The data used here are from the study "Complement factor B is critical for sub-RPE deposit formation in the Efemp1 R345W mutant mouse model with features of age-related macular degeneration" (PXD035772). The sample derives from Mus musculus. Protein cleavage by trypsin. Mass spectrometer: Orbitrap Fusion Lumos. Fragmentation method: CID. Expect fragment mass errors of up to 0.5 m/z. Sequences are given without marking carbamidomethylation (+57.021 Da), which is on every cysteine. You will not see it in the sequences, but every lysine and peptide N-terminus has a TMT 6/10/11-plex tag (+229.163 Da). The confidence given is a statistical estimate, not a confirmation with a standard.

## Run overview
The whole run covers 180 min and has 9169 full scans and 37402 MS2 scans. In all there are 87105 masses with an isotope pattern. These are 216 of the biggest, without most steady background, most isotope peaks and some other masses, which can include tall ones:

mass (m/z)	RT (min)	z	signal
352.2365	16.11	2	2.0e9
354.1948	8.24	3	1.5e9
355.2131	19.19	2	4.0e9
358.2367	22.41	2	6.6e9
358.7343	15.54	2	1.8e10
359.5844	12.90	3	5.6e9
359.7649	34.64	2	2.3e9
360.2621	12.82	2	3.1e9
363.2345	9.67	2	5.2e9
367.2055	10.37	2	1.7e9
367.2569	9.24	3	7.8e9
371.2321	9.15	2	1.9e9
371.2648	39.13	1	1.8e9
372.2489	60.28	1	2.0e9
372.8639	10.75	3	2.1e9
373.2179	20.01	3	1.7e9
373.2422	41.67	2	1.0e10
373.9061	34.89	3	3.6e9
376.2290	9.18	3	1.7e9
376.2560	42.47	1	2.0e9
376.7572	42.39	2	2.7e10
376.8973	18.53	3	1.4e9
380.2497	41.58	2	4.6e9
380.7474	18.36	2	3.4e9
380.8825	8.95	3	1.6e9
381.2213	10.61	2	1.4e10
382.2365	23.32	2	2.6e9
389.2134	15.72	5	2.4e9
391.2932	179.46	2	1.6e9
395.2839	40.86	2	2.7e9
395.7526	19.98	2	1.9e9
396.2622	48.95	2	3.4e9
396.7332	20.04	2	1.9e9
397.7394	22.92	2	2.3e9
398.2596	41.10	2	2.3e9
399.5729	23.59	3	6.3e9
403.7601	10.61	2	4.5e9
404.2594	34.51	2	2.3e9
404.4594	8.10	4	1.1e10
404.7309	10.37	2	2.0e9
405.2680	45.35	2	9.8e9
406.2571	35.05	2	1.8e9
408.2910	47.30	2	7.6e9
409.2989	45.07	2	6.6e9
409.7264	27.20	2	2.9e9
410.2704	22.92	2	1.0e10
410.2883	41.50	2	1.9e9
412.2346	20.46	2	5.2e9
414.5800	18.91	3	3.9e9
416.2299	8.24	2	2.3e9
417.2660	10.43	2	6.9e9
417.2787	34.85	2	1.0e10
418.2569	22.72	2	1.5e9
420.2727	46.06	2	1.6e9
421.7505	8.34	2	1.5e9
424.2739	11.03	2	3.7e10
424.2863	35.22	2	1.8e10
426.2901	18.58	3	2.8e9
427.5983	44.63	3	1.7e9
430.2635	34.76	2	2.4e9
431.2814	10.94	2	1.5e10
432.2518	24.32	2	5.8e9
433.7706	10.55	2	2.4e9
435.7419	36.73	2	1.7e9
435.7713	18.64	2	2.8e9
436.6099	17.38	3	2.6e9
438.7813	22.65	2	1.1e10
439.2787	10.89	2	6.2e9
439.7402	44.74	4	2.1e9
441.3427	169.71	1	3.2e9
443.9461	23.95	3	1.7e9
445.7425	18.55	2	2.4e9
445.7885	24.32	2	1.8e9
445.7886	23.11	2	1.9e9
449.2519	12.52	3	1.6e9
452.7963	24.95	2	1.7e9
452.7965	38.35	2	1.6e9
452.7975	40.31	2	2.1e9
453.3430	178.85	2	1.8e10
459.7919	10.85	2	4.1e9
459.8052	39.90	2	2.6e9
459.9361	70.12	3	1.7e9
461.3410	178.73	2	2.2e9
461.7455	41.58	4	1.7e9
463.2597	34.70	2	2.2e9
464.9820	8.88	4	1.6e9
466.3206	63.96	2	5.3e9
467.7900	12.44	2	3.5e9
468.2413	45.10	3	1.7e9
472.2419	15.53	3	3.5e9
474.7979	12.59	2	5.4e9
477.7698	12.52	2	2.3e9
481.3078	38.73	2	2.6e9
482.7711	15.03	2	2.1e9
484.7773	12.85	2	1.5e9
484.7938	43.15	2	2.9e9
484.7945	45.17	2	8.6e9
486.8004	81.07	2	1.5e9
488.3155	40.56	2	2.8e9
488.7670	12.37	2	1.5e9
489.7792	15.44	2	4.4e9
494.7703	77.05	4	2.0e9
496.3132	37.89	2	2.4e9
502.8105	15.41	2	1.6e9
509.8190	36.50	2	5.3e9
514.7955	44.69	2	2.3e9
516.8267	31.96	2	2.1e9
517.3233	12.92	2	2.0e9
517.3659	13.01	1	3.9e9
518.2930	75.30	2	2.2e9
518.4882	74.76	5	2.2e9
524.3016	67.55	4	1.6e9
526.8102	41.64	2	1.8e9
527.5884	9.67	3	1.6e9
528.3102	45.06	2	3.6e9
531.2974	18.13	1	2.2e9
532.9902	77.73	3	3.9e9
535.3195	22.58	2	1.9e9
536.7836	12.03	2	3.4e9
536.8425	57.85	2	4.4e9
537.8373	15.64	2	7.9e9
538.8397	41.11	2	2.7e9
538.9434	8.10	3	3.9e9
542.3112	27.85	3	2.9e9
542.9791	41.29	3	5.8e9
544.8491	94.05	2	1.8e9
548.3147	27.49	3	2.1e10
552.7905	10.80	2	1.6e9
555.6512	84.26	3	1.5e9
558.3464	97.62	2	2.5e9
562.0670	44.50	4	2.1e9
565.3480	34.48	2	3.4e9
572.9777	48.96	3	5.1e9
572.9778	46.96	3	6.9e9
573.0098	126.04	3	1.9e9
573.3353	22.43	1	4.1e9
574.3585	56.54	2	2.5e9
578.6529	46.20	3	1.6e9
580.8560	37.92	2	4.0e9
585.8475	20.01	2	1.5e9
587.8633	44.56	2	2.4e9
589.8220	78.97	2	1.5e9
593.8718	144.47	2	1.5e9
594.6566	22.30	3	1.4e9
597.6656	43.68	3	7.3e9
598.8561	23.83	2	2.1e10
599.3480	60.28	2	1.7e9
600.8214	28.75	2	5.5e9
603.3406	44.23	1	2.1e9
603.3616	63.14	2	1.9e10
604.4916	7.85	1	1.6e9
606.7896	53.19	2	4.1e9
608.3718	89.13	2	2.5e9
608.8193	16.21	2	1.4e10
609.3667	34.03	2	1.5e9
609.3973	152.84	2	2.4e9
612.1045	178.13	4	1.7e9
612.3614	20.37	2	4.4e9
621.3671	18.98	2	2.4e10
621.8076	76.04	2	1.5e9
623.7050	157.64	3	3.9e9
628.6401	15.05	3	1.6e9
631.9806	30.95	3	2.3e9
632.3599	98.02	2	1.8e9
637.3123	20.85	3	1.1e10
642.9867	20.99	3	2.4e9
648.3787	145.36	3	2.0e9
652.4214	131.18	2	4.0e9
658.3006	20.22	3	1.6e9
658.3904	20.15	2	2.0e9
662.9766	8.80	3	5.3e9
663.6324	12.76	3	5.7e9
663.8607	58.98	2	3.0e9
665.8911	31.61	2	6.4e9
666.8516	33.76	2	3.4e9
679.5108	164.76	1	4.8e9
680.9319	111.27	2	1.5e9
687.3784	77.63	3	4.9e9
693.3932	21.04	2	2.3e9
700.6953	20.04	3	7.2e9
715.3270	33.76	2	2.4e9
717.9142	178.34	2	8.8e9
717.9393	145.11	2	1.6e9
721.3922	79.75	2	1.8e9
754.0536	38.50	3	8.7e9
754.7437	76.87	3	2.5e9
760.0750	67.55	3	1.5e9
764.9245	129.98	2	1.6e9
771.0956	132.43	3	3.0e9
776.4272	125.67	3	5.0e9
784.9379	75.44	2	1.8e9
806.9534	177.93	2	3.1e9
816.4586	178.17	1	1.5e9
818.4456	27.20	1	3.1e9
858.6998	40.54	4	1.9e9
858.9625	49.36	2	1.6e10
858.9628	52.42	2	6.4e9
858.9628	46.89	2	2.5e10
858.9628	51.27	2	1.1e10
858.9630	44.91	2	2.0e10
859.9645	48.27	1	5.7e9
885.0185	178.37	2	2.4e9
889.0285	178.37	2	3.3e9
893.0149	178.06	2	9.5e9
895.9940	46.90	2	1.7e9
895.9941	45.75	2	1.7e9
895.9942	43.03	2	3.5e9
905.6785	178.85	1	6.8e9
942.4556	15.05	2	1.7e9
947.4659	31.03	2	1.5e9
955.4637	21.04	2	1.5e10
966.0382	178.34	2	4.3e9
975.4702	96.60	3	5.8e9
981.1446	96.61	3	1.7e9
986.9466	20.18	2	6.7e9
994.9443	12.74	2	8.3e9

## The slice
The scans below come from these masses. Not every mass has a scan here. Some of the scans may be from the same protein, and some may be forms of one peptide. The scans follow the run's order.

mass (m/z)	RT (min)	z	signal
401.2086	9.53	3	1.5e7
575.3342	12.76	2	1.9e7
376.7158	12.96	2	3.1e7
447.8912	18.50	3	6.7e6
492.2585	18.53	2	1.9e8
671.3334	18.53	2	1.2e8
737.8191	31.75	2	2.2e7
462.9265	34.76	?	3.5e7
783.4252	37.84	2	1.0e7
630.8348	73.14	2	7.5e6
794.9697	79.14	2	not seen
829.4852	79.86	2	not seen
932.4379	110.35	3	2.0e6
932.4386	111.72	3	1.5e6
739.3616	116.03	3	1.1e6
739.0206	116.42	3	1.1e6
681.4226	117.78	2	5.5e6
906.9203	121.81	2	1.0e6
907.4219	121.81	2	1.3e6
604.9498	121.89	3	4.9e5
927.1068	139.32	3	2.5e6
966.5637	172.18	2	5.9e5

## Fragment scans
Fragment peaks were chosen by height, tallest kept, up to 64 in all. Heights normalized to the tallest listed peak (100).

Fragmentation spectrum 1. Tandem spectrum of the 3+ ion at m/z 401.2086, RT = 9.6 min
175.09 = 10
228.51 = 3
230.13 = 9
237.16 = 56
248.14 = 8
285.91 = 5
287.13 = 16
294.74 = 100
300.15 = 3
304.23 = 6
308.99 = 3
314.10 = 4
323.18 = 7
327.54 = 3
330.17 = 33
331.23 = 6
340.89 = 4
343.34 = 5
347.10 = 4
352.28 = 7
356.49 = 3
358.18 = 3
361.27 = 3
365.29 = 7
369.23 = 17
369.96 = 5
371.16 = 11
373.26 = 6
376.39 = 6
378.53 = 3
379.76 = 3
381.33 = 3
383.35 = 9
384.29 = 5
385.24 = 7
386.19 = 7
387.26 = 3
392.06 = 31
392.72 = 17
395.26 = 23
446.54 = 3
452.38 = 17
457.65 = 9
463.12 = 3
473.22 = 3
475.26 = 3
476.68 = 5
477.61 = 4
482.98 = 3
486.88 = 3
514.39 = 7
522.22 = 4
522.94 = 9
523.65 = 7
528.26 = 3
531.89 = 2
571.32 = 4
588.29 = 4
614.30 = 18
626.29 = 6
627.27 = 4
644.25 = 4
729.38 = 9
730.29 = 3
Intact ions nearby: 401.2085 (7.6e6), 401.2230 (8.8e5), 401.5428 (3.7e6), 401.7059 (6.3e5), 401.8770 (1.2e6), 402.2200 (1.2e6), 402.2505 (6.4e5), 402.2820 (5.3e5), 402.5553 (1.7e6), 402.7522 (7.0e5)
Rank 1: GDPDDAARR
Probability: 0.98
From: Neurochondrin (Ncdn, Q9Z0E0)
Peak assignments: 294.74: y5^2, 237.16: y4^2, 395.26: p-H2O^3, 614.30: b4, 287.13: b1, 175.09: y1, 729.38: b5, 588.29: y5, 473.22: y4, 730.29: b5+i

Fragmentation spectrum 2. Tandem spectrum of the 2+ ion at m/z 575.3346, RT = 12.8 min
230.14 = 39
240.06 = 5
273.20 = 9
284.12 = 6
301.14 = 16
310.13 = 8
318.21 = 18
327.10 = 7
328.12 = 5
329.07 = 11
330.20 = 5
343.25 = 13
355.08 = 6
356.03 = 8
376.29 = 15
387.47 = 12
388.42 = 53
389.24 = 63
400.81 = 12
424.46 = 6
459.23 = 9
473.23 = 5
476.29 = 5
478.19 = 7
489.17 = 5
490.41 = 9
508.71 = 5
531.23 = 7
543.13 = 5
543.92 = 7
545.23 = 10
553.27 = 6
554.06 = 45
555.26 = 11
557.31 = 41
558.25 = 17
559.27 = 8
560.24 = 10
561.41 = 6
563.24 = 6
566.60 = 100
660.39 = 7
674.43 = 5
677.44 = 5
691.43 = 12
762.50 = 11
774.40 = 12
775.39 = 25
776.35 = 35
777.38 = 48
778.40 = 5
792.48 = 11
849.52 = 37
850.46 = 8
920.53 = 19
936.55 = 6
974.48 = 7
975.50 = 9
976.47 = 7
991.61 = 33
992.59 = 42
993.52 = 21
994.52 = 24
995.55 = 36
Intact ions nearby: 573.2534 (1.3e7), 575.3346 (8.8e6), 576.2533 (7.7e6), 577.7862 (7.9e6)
Rank 1: ASANSNK
Probability: 0.90
From: PHD finger protein 20-like protein 1 (Phf20l1, Q8CCJ9)
Peak assignments: 566.60: p-H2O^2, 388.42: b2, 849.52: y6, 301.14: b1, 376.29: y1, 774.40: b6, 691.43: y4, 762.50: y5, 273.20: a1, 459.23: b3, 490.41: y2, 850.46: y6+i, 660.39: b5, 674.43: y4-NH3, 473.23: y2-NH3

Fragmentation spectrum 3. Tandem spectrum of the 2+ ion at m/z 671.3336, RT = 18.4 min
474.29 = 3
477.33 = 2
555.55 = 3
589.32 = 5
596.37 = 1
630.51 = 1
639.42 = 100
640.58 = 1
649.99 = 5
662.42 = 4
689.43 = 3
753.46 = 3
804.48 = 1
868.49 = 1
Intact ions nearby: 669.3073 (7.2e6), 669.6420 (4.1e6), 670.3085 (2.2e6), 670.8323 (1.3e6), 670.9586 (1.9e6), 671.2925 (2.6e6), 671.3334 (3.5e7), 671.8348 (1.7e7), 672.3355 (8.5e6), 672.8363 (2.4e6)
Rank 1: EDDM(+15.99)ETK
Probability: 0.90
From: Protein phosphatase methylesterase 1 (Ppme1, Q8BVQ5)
Peak assignments: 589.32: b3, 662.42: p-H2O^2, 753.46: y4, 474.29: b2, 477.33: y2

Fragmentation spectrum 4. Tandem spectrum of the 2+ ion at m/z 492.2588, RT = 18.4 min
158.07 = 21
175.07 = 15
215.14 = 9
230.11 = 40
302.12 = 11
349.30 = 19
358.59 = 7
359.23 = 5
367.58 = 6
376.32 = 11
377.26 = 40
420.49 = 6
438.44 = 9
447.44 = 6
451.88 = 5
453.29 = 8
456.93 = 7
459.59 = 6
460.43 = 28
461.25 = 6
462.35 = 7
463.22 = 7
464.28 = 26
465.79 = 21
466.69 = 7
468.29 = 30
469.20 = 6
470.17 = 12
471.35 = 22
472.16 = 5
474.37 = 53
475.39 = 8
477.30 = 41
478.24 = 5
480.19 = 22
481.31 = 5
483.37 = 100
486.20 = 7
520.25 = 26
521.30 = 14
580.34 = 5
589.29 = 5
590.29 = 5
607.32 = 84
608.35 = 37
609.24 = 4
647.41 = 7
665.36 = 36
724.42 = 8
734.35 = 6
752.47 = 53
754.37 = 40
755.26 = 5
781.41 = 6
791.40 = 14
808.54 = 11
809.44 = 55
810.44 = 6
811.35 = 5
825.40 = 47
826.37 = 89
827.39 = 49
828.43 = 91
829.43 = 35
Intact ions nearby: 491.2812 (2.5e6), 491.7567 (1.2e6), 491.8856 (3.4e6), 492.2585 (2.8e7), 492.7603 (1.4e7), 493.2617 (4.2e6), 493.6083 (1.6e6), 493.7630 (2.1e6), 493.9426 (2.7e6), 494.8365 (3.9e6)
Rank 1: FSGSGSGR
Probability: 0.99
From: Anti-CEA 79 single chain Fv (Q921A6)
Peak assignments: 483.37: p-H2O^2, 607.32: y7, 809.44: b7, 752.47: b6, 377.26: b1, 665.36: b5, 464.28: b2, 520.25: y6, 158.07: y1-NH3, 349.30: a1, 175.07: y1, 521.30: b3, 791.40: b7-H2O, 376.32: y4, 302.12: y3-NH3, 215.14: y2-NH3, 724.42: a6, 647.41: b5-H2O, 734.35: b6-H2O, 781.41: a7, 810.44: b7+i, 589.29: y7-H2O, 580.34: a4, 359.23: y4-NH3

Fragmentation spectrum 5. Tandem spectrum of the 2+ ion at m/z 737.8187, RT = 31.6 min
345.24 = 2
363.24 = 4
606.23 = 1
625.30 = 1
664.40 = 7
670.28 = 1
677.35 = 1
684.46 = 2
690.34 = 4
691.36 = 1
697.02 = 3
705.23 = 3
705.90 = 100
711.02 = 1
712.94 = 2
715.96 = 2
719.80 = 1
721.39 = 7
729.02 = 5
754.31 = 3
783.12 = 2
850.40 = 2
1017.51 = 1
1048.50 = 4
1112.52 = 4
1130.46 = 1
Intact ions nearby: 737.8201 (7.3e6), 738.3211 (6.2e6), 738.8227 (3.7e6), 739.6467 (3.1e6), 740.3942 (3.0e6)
Rank 1: DNFDEM(+15.99)DTSR
Probability: 0.90
From: Tubulin gamma-1 chain (Tubg1, P83887)
Peak assignments: 721.39: b4, 729.02: p-H2O^2, 1112.52: b7, 363.24: y3, 754.31: y6, 850.40: b5

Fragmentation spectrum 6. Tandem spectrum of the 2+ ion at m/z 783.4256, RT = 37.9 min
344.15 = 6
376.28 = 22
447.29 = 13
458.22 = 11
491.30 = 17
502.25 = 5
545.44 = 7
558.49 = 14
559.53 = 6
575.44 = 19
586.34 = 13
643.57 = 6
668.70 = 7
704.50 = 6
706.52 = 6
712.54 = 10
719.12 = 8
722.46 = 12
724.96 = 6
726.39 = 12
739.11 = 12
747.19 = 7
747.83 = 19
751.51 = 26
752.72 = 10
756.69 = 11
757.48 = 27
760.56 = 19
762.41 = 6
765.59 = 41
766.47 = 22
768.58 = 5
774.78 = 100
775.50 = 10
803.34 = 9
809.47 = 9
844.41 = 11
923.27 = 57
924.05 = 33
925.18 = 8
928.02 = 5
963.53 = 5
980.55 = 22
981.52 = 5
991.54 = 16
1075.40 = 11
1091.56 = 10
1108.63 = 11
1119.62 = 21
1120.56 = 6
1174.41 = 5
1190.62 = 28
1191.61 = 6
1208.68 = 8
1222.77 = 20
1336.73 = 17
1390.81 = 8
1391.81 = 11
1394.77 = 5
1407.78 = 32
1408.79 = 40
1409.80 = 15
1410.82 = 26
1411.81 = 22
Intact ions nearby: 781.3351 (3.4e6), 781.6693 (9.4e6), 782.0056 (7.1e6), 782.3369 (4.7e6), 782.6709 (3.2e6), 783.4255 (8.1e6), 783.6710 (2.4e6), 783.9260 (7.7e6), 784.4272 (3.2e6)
Rank 1: NNQGNSFQAK
Probability: 0.99
From: PHD finger protein 20-like protein 1 (Phf20l1, Q8CCJ9)
Peak assignments: 774.78: p-H2O^2, 1190.62: b9, 757.48: b5, 376.28: y1, 980.55: y7, 1119.62: b8, 1222.77: y9, 575.44: y3, 991.54: b7, 558.49: a3 or y3-NH3, 447.29: y2, 586.34: b3, 722.46: y4, 844.41: b6, 1108.63: y8, 458.22: b2, 1091.56: a8 or y8-NH3, 809.47: y5, 344.15: b1, 643.57: b4, 704.50: y4-H2O, 1120.56: b8+i, 1191.61: b9+i, 981.52: y7+i

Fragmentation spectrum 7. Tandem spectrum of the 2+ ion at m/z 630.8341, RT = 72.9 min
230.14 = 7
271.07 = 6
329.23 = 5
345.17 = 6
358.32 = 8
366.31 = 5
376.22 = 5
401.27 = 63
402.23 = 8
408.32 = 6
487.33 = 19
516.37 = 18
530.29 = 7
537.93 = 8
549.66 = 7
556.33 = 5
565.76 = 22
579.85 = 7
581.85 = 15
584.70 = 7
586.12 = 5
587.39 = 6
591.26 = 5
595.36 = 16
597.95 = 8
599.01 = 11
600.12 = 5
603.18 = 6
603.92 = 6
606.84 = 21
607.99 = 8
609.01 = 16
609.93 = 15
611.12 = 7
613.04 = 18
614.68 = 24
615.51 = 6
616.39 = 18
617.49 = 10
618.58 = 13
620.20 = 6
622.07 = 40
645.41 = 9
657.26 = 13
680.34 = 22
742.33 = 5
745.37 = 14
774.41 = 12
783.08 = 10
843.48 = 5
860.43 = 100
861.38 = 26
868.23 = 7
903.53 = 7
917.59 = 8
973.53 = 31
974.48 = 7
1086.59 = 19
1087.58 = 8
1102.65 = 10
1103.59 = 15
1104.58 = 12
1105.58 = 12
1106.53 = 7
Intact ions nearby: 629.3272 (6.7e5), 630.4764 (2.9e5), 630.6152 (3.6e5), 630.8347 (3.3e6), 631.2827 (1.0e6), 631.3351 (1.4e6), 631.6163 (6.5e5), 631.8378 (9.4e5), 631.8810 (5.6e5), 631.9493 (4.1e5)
Rank 1: QEEEDLLR
Probability: 0.99
From: Inhibitor of nuclear factor kappa-B kinase-interacting protein (Ikbip, Q9DBZ1)
Peak assignments: 860.43: b5, 401.27: y3, 622.07: p-H2O^2, 973.53: b6, 861.38: b5+i, 487.33: b2, 1086.59: b7, 616.39: b3, 516.37: y4, 745.37: b4, 774.41: y6, 645.41: y5, 358.32: b1, 402.23: y3+i, 1087.58: b7+i, 974.48: b6+i, 903.53: y7, 843.48: b5-NH3

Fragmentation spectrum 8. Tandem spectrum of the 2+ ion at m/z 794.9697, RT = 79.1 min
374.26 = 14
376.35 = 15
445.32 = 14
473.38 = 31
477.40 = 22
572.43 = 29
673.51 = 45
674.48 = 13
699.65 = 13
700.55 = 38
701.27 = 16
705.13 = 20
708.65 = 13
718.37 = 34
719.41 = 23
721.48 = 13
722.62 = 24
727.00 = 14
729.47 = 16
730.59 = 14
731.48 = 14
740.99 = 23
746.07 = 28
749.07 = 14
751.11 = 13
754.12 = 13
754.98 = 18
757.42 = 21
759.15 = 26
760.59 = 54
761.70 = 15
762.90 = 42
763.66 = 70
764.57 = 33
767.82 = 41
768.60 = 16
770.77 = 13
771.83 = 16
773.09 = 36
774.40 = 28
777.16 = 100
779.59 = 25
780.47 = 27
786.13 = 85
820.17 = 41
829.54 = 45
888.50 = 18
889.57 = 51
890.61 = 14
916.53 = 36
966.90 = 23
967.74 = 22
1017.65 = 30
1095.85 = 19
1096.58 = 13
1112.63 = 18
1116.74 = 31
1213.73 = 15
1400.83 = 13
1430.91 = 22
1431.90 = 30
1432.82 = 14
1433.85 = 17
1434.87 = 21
Rank 1: GSVVQESPVTK
Probability: 0.99
From: Bridge-like lipid transfer protein family member 1 (Bltp1, A2AAE1)
Peak assignments: 786.13: p-H2O^2, 760.59: y5, 889.57: y6, 673.51: y4, 829.54: b6, 700.55: b5, 916.53: b7, 473.38: b3, 1116.74: y8, 1017.65: y7, 572.43: b4, 477.40: y2, 1112.63: b9, 761.70: y5+i, 1213.73: b10, 376.35: y1, 445.32: a3, 890.61: y6+i, 374.26: b2, 674.48: y4+i

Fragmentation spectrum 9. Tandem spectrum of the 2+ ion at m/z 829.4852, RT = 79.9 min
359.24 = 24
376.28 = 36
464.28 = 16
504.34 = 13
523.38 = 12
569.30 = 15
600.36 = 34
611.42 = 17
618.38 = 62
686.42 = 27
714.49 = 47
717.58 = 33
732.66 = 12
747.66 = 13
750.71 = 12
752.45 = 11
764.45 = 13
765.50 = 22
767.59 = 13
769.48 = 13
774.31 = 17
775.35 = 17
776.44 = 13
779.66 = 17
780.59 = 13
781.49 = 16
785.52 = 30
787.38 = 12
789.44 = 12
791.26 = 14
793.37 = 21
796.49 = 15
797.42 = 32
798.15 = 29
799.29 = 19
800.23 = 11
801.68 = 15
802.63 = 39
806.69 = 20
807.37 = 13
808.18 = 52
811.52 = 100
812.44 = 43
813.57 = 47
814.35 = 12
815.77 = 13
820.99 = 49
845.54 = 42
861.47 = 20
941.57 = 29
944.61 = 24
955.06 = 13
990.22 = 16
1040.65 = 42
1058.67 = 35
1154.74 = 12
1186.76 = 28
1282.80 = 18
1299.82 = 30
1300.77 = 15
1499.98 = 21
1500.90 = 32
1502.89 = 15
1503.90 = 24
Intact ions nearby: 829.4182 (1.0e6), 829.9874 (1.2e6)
Rank 1: ELQNVQVNQK
Probability: 0.99
From: Kinase (Itpkb, B2RXC2)
Peak assignments: 618.38: y3, 813.57: b5, 714.49: b4, 1040.65: b7, 845.54: y5, 376.28: y1, 1058.67: y7, 600.36: b3, 717.58: y4, 1299.82: y9, 941.57: b6, 1186.76: y8, 686.42: a4, 359.24: b1, 944.61: y6, 1282.80: b9 or y9-NH3, 1300.77: y9+i, 796.49: b5-NH3, 504.34: y2, 1154.74: b8

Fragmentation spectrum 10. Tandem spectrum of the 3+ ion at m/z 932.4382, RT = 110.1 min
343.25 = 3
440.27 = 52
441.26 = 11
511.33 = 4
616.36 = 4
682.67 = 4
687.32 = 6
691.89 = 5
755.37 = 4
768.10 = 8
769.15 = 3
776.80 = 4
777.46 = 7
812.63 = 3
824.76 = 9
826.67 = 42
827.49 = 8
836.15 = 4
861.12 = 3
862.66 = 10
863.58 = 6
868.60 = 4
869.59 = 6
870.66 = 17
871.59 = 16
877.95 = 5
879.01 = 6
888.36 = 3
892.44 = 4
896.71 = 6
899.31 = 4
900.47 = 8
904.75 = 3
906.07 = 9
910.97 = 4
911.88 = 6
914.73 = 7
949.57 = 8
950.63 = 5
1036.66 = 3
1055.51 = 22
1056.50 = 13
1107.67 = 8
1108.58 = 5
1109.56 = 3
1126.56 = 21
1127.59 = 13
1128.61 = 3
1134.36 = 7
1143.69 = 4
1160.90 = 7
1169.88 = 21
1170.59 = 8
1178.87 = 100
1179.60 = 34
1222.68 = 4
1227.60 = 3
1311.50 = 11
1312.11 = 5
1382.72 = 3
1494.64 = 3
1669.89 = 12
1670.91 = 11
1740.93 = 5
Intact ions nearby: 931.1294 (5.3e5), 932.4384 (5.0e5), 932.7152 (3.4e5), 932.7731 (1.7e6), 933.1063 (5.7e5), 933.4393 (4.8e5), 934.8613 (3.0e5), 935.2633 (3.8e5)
Rank 1: LSTAM(+15.99)LSSADCSTVAGQDEDAPPAR
Probability: 0.99
From: Amphiphysin (Amph, A0A668KM31)
Peak assignments: 1178.87: b21^2, 440.27: y4, 826.67: b14-H2O^2, 1055.51: y10, 1126.56: y11, 1169.88: b21-H2O^2, 1127.59: y11+i, 1056.50: y10+i, 1669.89: b14, 1670.91: b14+i, 441.26: y4+i, 1311.50: b24^2, 862.66: b6 or b15-NH3^2, 1107.67: b9, 949.57: b7, 1740.93: b15, 950.63: b7+i, 511.33: y5, 1222.68: b10, 755.37: y7, 1382.72: b11, 1036.66: b8

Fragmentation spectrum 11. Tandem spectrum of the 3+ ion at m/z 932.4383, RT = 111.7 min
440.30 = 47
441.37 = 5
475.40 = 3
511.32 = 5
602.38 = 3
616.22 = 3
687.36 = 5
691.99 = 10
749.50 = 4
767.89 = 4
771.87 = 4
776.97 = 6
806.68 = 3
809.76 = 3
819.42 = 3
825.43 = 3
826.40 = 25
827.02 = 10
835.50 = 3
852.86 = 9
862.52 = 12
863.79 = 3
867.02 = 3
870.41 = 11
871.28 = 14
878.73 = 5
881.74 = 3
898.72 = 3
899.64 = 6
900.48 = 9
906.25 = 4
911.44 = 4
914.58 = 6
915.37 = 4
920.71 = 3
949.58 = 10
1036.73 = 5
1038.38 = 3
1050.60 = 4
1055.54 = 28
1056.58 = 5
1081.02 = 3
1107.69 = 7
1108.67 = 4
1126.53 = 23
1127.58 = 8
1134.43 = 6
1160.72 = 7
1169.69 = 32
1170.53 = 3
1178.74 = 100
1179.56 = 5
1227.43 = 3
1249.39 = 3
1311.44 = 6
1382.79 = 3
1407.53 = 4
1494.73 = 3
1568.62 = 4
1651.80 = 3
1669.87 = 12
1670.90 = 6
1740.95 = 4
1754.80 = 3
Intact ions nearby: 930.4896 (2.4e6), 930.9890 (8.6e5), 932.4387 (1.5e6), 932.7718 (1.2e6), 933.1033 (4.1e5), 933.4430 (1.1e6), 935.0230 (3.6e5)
Same precursor as scan 10, but 2 min later. Shared peaks include that scan's b11, b14, b15, b21^2, y4, y5, y10 and y11.
Rank 1: LSTAM(+15.99)LSSADCSTVAGQDEDAPPAR
Probability: 0.99
From: Amphiphysin (Amph, A0A668KM31)
Peak assignments: 1178.74: b21^2, 440.30: y4, 1169.69: b21-H2O^2, 1055.54: y10, 826.40: b14-H2O^2, 1126.53: y11, 871.28: b15^2 or y17-H2O^2, 862.52: b6, 1669.87: b14, 870.41: y8, 949.58: b7, 691.99: b11^2, 1127.58: y11+i, 1107.69: b9, 899.64: b16^2, 1670.90: b14+i, 776.97: b13-H2O^2, 511.32: y5, 1056.58: y10+i, 441.37: y4+i, 1036.73: b8, 1108.67: b9+i, 1740.95: b15, 749.50: b5, 602.38: b4, 1651.80: b14-H2O, 835.50: b14^2, 1382.79: b11

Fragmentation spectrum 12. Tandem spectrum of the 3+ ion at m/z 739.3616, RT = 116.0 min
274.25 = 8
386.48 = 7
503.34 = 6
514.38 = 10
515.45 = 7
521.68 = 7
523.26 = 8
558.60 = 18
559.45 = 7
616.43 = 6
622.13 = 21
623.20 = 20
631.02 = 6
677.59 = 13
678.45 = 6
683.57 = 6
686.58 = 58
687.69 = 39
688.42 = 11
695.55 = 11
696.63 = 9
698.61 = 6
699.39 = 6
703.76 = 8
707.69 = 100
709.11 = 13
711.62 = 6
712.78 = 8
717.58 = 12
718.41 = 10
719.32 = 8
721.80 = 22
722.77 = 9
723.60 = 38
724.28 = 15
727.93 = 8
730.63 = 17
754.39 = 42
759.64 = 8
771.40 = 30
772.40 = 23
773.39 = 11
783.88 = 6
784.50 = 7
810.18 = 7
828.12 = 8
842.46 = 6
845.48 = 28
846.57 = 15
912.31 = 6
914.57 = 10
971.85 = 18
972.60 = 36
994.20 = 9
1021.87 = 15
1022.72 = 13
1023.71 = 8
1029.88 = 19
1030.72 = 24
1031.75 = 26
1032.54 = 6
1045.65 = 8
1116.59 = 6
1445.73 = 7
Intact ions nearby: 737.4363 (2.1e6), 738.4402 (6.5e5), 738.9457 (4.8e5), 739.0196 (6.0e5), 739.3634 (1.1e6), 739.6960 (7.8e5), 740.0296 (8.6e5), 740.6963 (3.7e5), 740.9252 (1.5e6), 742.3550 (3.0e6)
Rank 1: ESIQ(+0.98)EDLAEEAPCPQGGR
Probability: 0.45
From: Phosphatidylinositol 3,4,5-trisphosphate 5-phosphatase 2 (Inppl1, Q6P549), if the peptide is right
Peak assignments: 754.39: y7-NH3, 723.60: b11^2, 771.40: y7, 1021.87: b17^2, 688.42: b4, 914.57: b6-H2O, 514.38: y5, 1045.65: b7, 1445.73: b11, 386.48: y7^2, 1116.59: b8, 842.46: y8

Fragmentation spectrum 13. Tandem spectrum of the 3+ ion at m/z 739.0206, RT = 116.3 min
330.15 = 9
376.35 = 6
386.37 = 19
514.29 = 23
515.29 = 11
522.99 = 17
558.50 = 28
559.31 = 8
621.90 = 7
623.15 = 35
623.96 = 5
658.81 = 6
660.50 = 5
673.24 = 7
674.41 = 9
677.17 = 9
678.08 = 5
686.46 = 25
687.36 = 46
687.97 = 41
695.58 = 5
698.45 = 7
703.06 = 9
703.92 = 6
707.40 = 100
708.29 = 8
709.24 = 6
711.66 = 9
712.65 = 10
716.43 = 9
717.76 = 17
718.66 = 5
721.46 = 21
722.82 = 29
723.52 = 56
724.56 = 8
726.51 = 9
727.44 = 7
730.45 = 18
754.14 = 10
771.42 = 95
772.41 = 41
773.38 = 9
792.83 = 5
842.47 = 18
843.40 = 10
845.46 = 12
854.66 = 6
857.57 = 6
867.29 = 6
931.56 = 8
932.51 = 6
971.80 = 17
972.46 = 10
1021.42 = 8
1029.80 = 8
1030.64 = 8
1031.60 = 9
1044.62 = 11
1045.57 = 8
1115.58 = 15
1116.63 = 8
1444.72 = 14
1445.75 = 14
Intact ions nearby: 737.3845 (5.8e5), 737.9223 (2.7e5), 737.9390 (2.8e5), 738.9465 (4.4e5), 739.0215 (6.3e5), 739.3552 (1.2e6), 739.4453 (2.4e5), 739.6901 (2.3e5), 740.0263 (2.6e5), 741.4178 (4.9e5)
Rank 1: ESIQEDLAEEAPCPQGGR
Probability: 0.99
From: Phosphatidylinositol 3,4,5-trisphosphate 5-phosphatase 2 (Inppl1, Q6P549)
Peak assignments: 771.42: y7, 687.36: b10^2 or b4, 772.41: y7+i, 623.15: b9^2, 722.82: b11^2, 558.50: b8^2, 514.29: y5, 386.37: y7^2, 842.47: y8, 522.99: b7^2, 1115.58: b8, 1444.72: b11, 1445.75: b11+i, 1044.62: b7, 843.40: y8+i, 674.41: y6, 1116.63: b8+i, 1045.57: b7+i, 931.56: b6, 932.51: b6+i

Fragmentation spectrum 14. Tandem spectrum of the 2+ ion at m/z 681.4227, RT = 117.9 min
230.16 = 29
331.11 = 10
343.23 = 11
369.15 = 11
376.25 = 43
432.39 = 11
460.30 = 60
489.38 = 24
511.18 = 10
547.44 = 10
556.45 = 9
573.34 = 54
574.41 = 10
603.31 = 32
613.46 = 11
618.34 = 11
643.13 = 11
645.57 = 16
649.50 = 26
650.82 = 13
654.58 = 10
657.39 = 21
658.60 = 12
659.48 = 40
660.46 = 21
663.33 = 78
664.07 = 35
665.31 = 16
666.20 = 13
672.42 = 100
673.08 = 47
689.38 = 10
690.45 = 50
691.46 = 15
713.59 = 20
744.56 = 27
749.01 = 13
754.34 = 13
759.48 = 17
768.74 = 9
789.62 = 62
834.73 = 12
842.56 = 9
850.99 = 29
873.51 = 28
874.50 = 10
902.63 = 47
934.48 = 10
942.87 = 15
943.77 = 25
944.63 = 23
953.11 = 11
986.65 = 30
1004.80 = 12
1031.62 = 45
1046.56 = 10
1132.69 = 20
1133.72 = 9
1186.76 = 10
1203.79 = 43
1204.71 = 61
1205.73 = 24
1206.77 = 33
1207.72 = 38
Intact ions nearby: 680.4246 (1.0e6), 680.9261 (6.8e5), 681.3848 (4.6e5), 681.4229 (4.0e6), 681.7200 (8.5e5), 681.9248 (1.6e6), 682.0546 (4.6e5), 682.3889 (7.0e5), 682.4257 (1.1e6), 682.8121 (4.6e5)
Rank 1: TQ(+0.98)LVSNLK
Probability: 0.99
From: Aspartate aminotransferase, mitochondrial (Got2, P05202)
Peak assignments: 789.62: y5, 460.30: b2, 573.34: b3, 690.45: y4, 902.63: y6, 1031.62: y7, 376.25: y1, 603.31: y3, 986.65: b7, 873.51: b6, 489.38: y2, 759.48: b5, 691.46: y4+i, 432.39: a2, 331.11: b1, 574.41: b3+i, 874.50: b6+i

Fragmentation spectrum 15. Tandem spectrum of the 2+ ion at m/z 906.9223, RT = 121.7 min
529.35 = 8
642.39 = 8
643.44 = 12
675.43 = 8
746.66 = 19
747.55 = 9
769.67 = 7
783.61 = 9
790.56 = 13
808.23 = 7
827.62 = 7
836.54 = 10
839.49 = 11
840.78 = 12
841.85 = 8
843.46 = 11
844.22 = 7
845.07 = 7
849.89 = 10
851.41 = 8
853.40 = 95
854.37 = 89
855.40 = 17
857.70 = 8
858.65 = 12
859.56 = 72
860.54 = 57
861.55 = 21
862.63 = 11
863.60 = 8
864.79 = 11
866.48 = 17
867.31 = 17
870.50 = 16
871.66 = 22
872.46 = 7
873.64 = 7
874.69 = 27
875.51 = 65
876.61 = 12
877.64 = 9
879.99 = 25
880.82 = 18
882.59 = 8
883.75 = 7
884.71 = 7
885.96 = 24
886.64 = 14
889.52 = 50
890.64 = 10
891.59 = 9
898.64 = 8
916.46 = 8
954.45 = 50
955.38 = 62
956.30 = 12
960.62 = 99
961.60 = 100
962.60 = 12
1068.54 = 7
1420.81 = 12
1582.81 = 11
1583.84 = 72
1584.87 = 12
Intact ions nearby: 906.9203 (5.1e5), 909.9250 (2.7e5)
Rank 1: M(+15.99)VQAALTPDSCYPD
Probability: 0.90
From: Immunoglobulin J chain (Jchain, P01592)
Peak assignments: 960.62: b7, 853.40: y7, 859.56: b6, 954.45: y8, 1582.81: b12, 675.43: b4

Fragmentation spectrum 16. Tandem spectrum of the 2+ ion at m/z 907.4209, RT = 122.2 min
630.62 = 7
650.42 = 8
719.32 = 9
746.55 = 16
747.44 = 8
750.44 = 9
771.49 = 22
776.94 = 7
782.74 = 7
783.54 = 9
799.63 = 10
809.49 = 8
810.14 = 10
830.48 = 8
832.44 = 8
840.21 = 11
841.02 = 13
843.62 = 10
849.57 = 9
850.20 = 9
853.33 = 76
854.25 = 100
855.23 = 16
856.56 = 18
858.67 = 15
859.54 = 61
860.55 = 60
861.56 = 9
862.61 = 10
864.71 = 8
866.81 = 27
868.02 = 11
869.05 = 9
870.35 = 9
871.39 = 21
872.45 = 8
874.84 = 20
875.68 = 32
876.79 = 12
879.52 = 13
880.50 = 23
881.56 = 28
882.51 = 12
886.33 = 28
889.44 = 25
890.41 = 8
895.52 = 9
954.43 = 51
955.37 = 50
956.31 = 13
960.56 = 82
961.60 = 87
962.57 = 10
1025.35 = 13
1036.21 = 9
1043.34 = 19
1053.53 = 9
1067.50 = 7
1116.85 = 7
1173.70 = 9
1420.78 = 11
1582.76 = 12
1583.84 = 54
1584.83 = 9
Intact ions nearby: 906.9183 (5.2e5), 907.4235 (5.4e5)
Rank 1: M(+15.99)VQAALTPDSCYPD as its M+1 isotope
Probability: 0.45
From: Immunoglobulin J chain (Jchain, P01592), if the peptide is right
Peak assignments: 960.56: b7, 853.33: y7, 859.54: b6, 954.43: y8, 746.55: b5, 1582.76: b12, 747.44: b5+i, 1067.50: y9

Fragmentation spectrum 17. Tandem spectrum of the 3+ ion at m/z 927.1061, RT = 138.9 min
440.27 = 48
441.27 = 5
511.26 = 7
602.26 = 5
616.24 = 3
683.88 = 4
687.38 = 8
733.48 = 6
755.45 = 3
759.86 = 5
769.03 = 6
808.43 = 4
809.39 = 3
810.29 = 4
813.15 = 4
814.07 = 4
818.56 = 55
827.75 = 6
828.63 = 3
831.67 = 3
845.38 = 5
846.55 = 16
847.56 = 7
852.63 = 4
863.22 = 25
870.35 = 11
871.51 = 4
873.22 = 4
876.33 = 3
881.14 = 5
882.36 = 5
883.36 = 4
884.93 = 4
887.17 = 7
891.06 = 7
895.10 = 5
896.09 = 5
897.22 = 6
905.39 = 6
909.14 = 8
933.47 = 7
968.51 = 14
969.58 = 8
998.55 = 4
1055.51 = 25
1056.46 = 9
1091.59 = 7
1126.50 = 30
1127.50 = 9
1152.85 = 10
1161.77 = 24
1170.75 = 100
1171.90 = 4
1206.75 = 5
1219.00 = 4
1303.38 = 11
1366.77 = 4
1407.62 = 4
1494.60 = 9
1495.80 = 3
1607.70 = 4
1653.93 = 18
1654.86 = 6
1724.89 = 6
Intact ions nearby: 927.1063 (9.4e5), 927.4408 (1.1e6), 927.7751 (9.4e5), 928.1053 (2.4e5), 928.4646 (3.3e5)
Against scan 10, this peptide measures about 16.00 Da lighter. Recurring here: scan 10's y4, y5, y7, y10 and y11. Moved by the same mass: scan 10's b7 to 933.47, b9 to 1091.59, b10 to 1206.75, b11 to 1366.77, b14 to 1653.93.
Rank 1: LSTAMLSSADCSTVAGQDEDAPPAR
Probability: 0.99
From: Amphiphysin (Amph, A0A668KM31)
Peak assignments: 1170.75: b21^2, 818.56: b14-H2O^2, 440.27: y4, 1126.50: y11, 863.22: b15^2, 1055.51: y10, 1161.77: b21-H2O^2, 1653.93: b14, 846.55: b6, 1303.38: b24^2, 870.35: y8, 1127.50: y11+i, 1056.46: y10+i, 847.56: b6+i, 933.47: b7, 511.26: y5, 1091.59: b9, 1724.89: b15, 1654.86: b14+i, 733.48: b5, 769.03: b13-H2O^2, 441.27: y4+i, 602.26: b4, 1206.75: b10, 1366.77: b11, 871.51: y8+i, 998.55: y9, 755.45: y7

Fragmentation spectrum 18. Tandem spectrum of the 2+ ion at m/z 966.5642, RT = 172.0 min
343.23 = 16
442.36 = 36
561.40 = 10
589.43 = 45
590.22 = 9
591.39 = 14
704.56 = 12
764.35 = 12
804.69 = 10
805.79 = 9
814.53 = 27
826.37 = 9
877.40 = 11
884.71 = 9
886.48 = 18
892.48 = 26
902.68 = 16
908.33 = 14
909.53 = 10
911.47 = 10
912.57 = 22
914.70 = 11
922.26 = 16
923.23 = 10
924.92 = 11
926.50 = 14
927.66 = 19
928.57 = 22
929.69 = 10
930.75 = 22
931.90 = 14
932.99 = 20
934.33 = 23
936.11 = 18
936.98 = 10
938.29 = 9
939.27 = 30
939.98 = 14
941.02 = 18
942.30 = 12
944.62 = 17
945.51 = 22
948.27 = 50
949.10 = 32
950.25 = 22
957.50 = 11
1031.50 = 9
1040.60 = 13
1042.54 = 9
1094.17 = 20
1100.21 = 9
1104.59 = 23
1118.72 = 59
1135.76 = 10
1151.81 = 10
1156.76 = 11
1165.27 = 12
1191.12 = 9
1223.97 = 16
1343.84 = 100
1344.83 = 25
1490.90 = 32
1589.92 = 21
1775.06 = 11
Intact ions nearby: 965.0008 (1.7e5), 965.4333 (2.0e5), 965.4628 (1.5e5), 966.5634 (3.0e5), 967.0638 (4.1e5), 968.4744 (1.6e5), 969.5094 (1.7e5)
Rank 1: IVFPQPESTLTNK
Probability: 0.99
From: PHD finger protein 20-like protein 1 (Phf20l1, Q8CCJ9)
Peak assignments: 1343.84: y10, 1118.72: y8, 589.43: b3, 442.36: b2, 1490.90: y11, 814.53: b5, 892.48: y6, 1344.83: y10+i, 1589.92: y12, 343.23: b1, 591.39: y3, 1040.60: b7, 704.56: y4, 957.50: p-H2O^2, 911.47: b6, 561.40: a3

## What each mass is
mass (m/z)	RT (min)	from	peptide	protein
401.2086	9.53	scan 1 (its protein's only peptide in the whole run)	GDPDDAARR	Ncdn (rests on one peptide)
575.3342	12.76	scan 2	ASANSNK	Phf20l1
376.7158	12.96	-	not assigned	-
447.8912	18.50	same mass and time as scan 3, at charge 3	EDDM(+15.99)ETK	Ppme1
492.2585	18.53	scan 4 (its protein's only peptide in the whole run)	FSGSGSGR	Anti-CEA 79 single chain Fv (Q921A6) (rests on one peptide)
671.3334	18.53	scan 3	EDDM(+15.99)ETK	Ppme1
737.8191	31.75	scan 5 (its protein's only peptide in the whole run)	DNFDEM(+15.99)DTSR	Tubg1 (rests on one peptide)
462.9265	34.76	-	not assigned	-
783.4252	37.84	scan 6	NNQGNSFQAK	Phf20l1
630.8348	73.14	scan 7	QEEEDLLR	Ikbip
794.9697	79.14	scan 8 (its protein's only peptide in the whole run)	GSVVQESPVTK	Bltp1 (rests on one peptide)
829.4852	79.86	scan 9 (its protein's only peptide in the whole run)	ELQNVQVNQK	Itpkb (rests on one peptide)
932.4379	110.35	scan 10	LSTAM(+15.99)LSSADCSTVAGQDEDAPPAR	Amph
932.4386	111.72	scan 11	LSTAM(+15.99)LSSADCSTVAGQDEDAPPAR	Amph
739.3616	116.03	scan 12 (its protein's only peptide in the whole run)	ESIQ(+0.98)EDLAEEAPCPQGGR (only a guess)	Inppl1, if the peptide is right (rests on one peptide)
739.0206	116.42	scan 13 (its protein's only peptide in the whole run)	ESIQEDLAEEAPCPQGGR	Inppl1 (rests on one peptide)
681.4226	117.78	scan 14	TQ(+0.98)LVSNLK	Got2
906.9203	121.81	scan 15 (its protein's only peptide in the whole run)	M(+15.99)VQAALTPDSCYPD	Jchain (rests on one peptide)
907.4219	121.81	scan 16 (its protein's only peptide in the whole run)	M(+15.99)VQAALTPDSCYPD as its M+1 isotope (only a guess)	Jchain, if the peptide is right (rests on one peptide)
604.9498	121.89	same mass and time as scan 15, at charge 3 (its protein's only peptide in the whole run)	M(+15.99)VQAALTPDSCYPD	Jchain (rests on one peptide)
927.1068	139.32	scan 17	LSTAMLSSADCSTVAGQDEDAPPAR	Amph
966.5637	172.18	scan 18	IVFPQPESTLTNK	Phf20l1

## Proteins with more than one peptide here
- Scans 2, 6 and 18: 3 peptides of PHD finger protein 20-like protein 1 (Phf20l1, Q8CCJ9). These scans cover residues 193-199, 250-262 and 265-274 of its 1013 residues.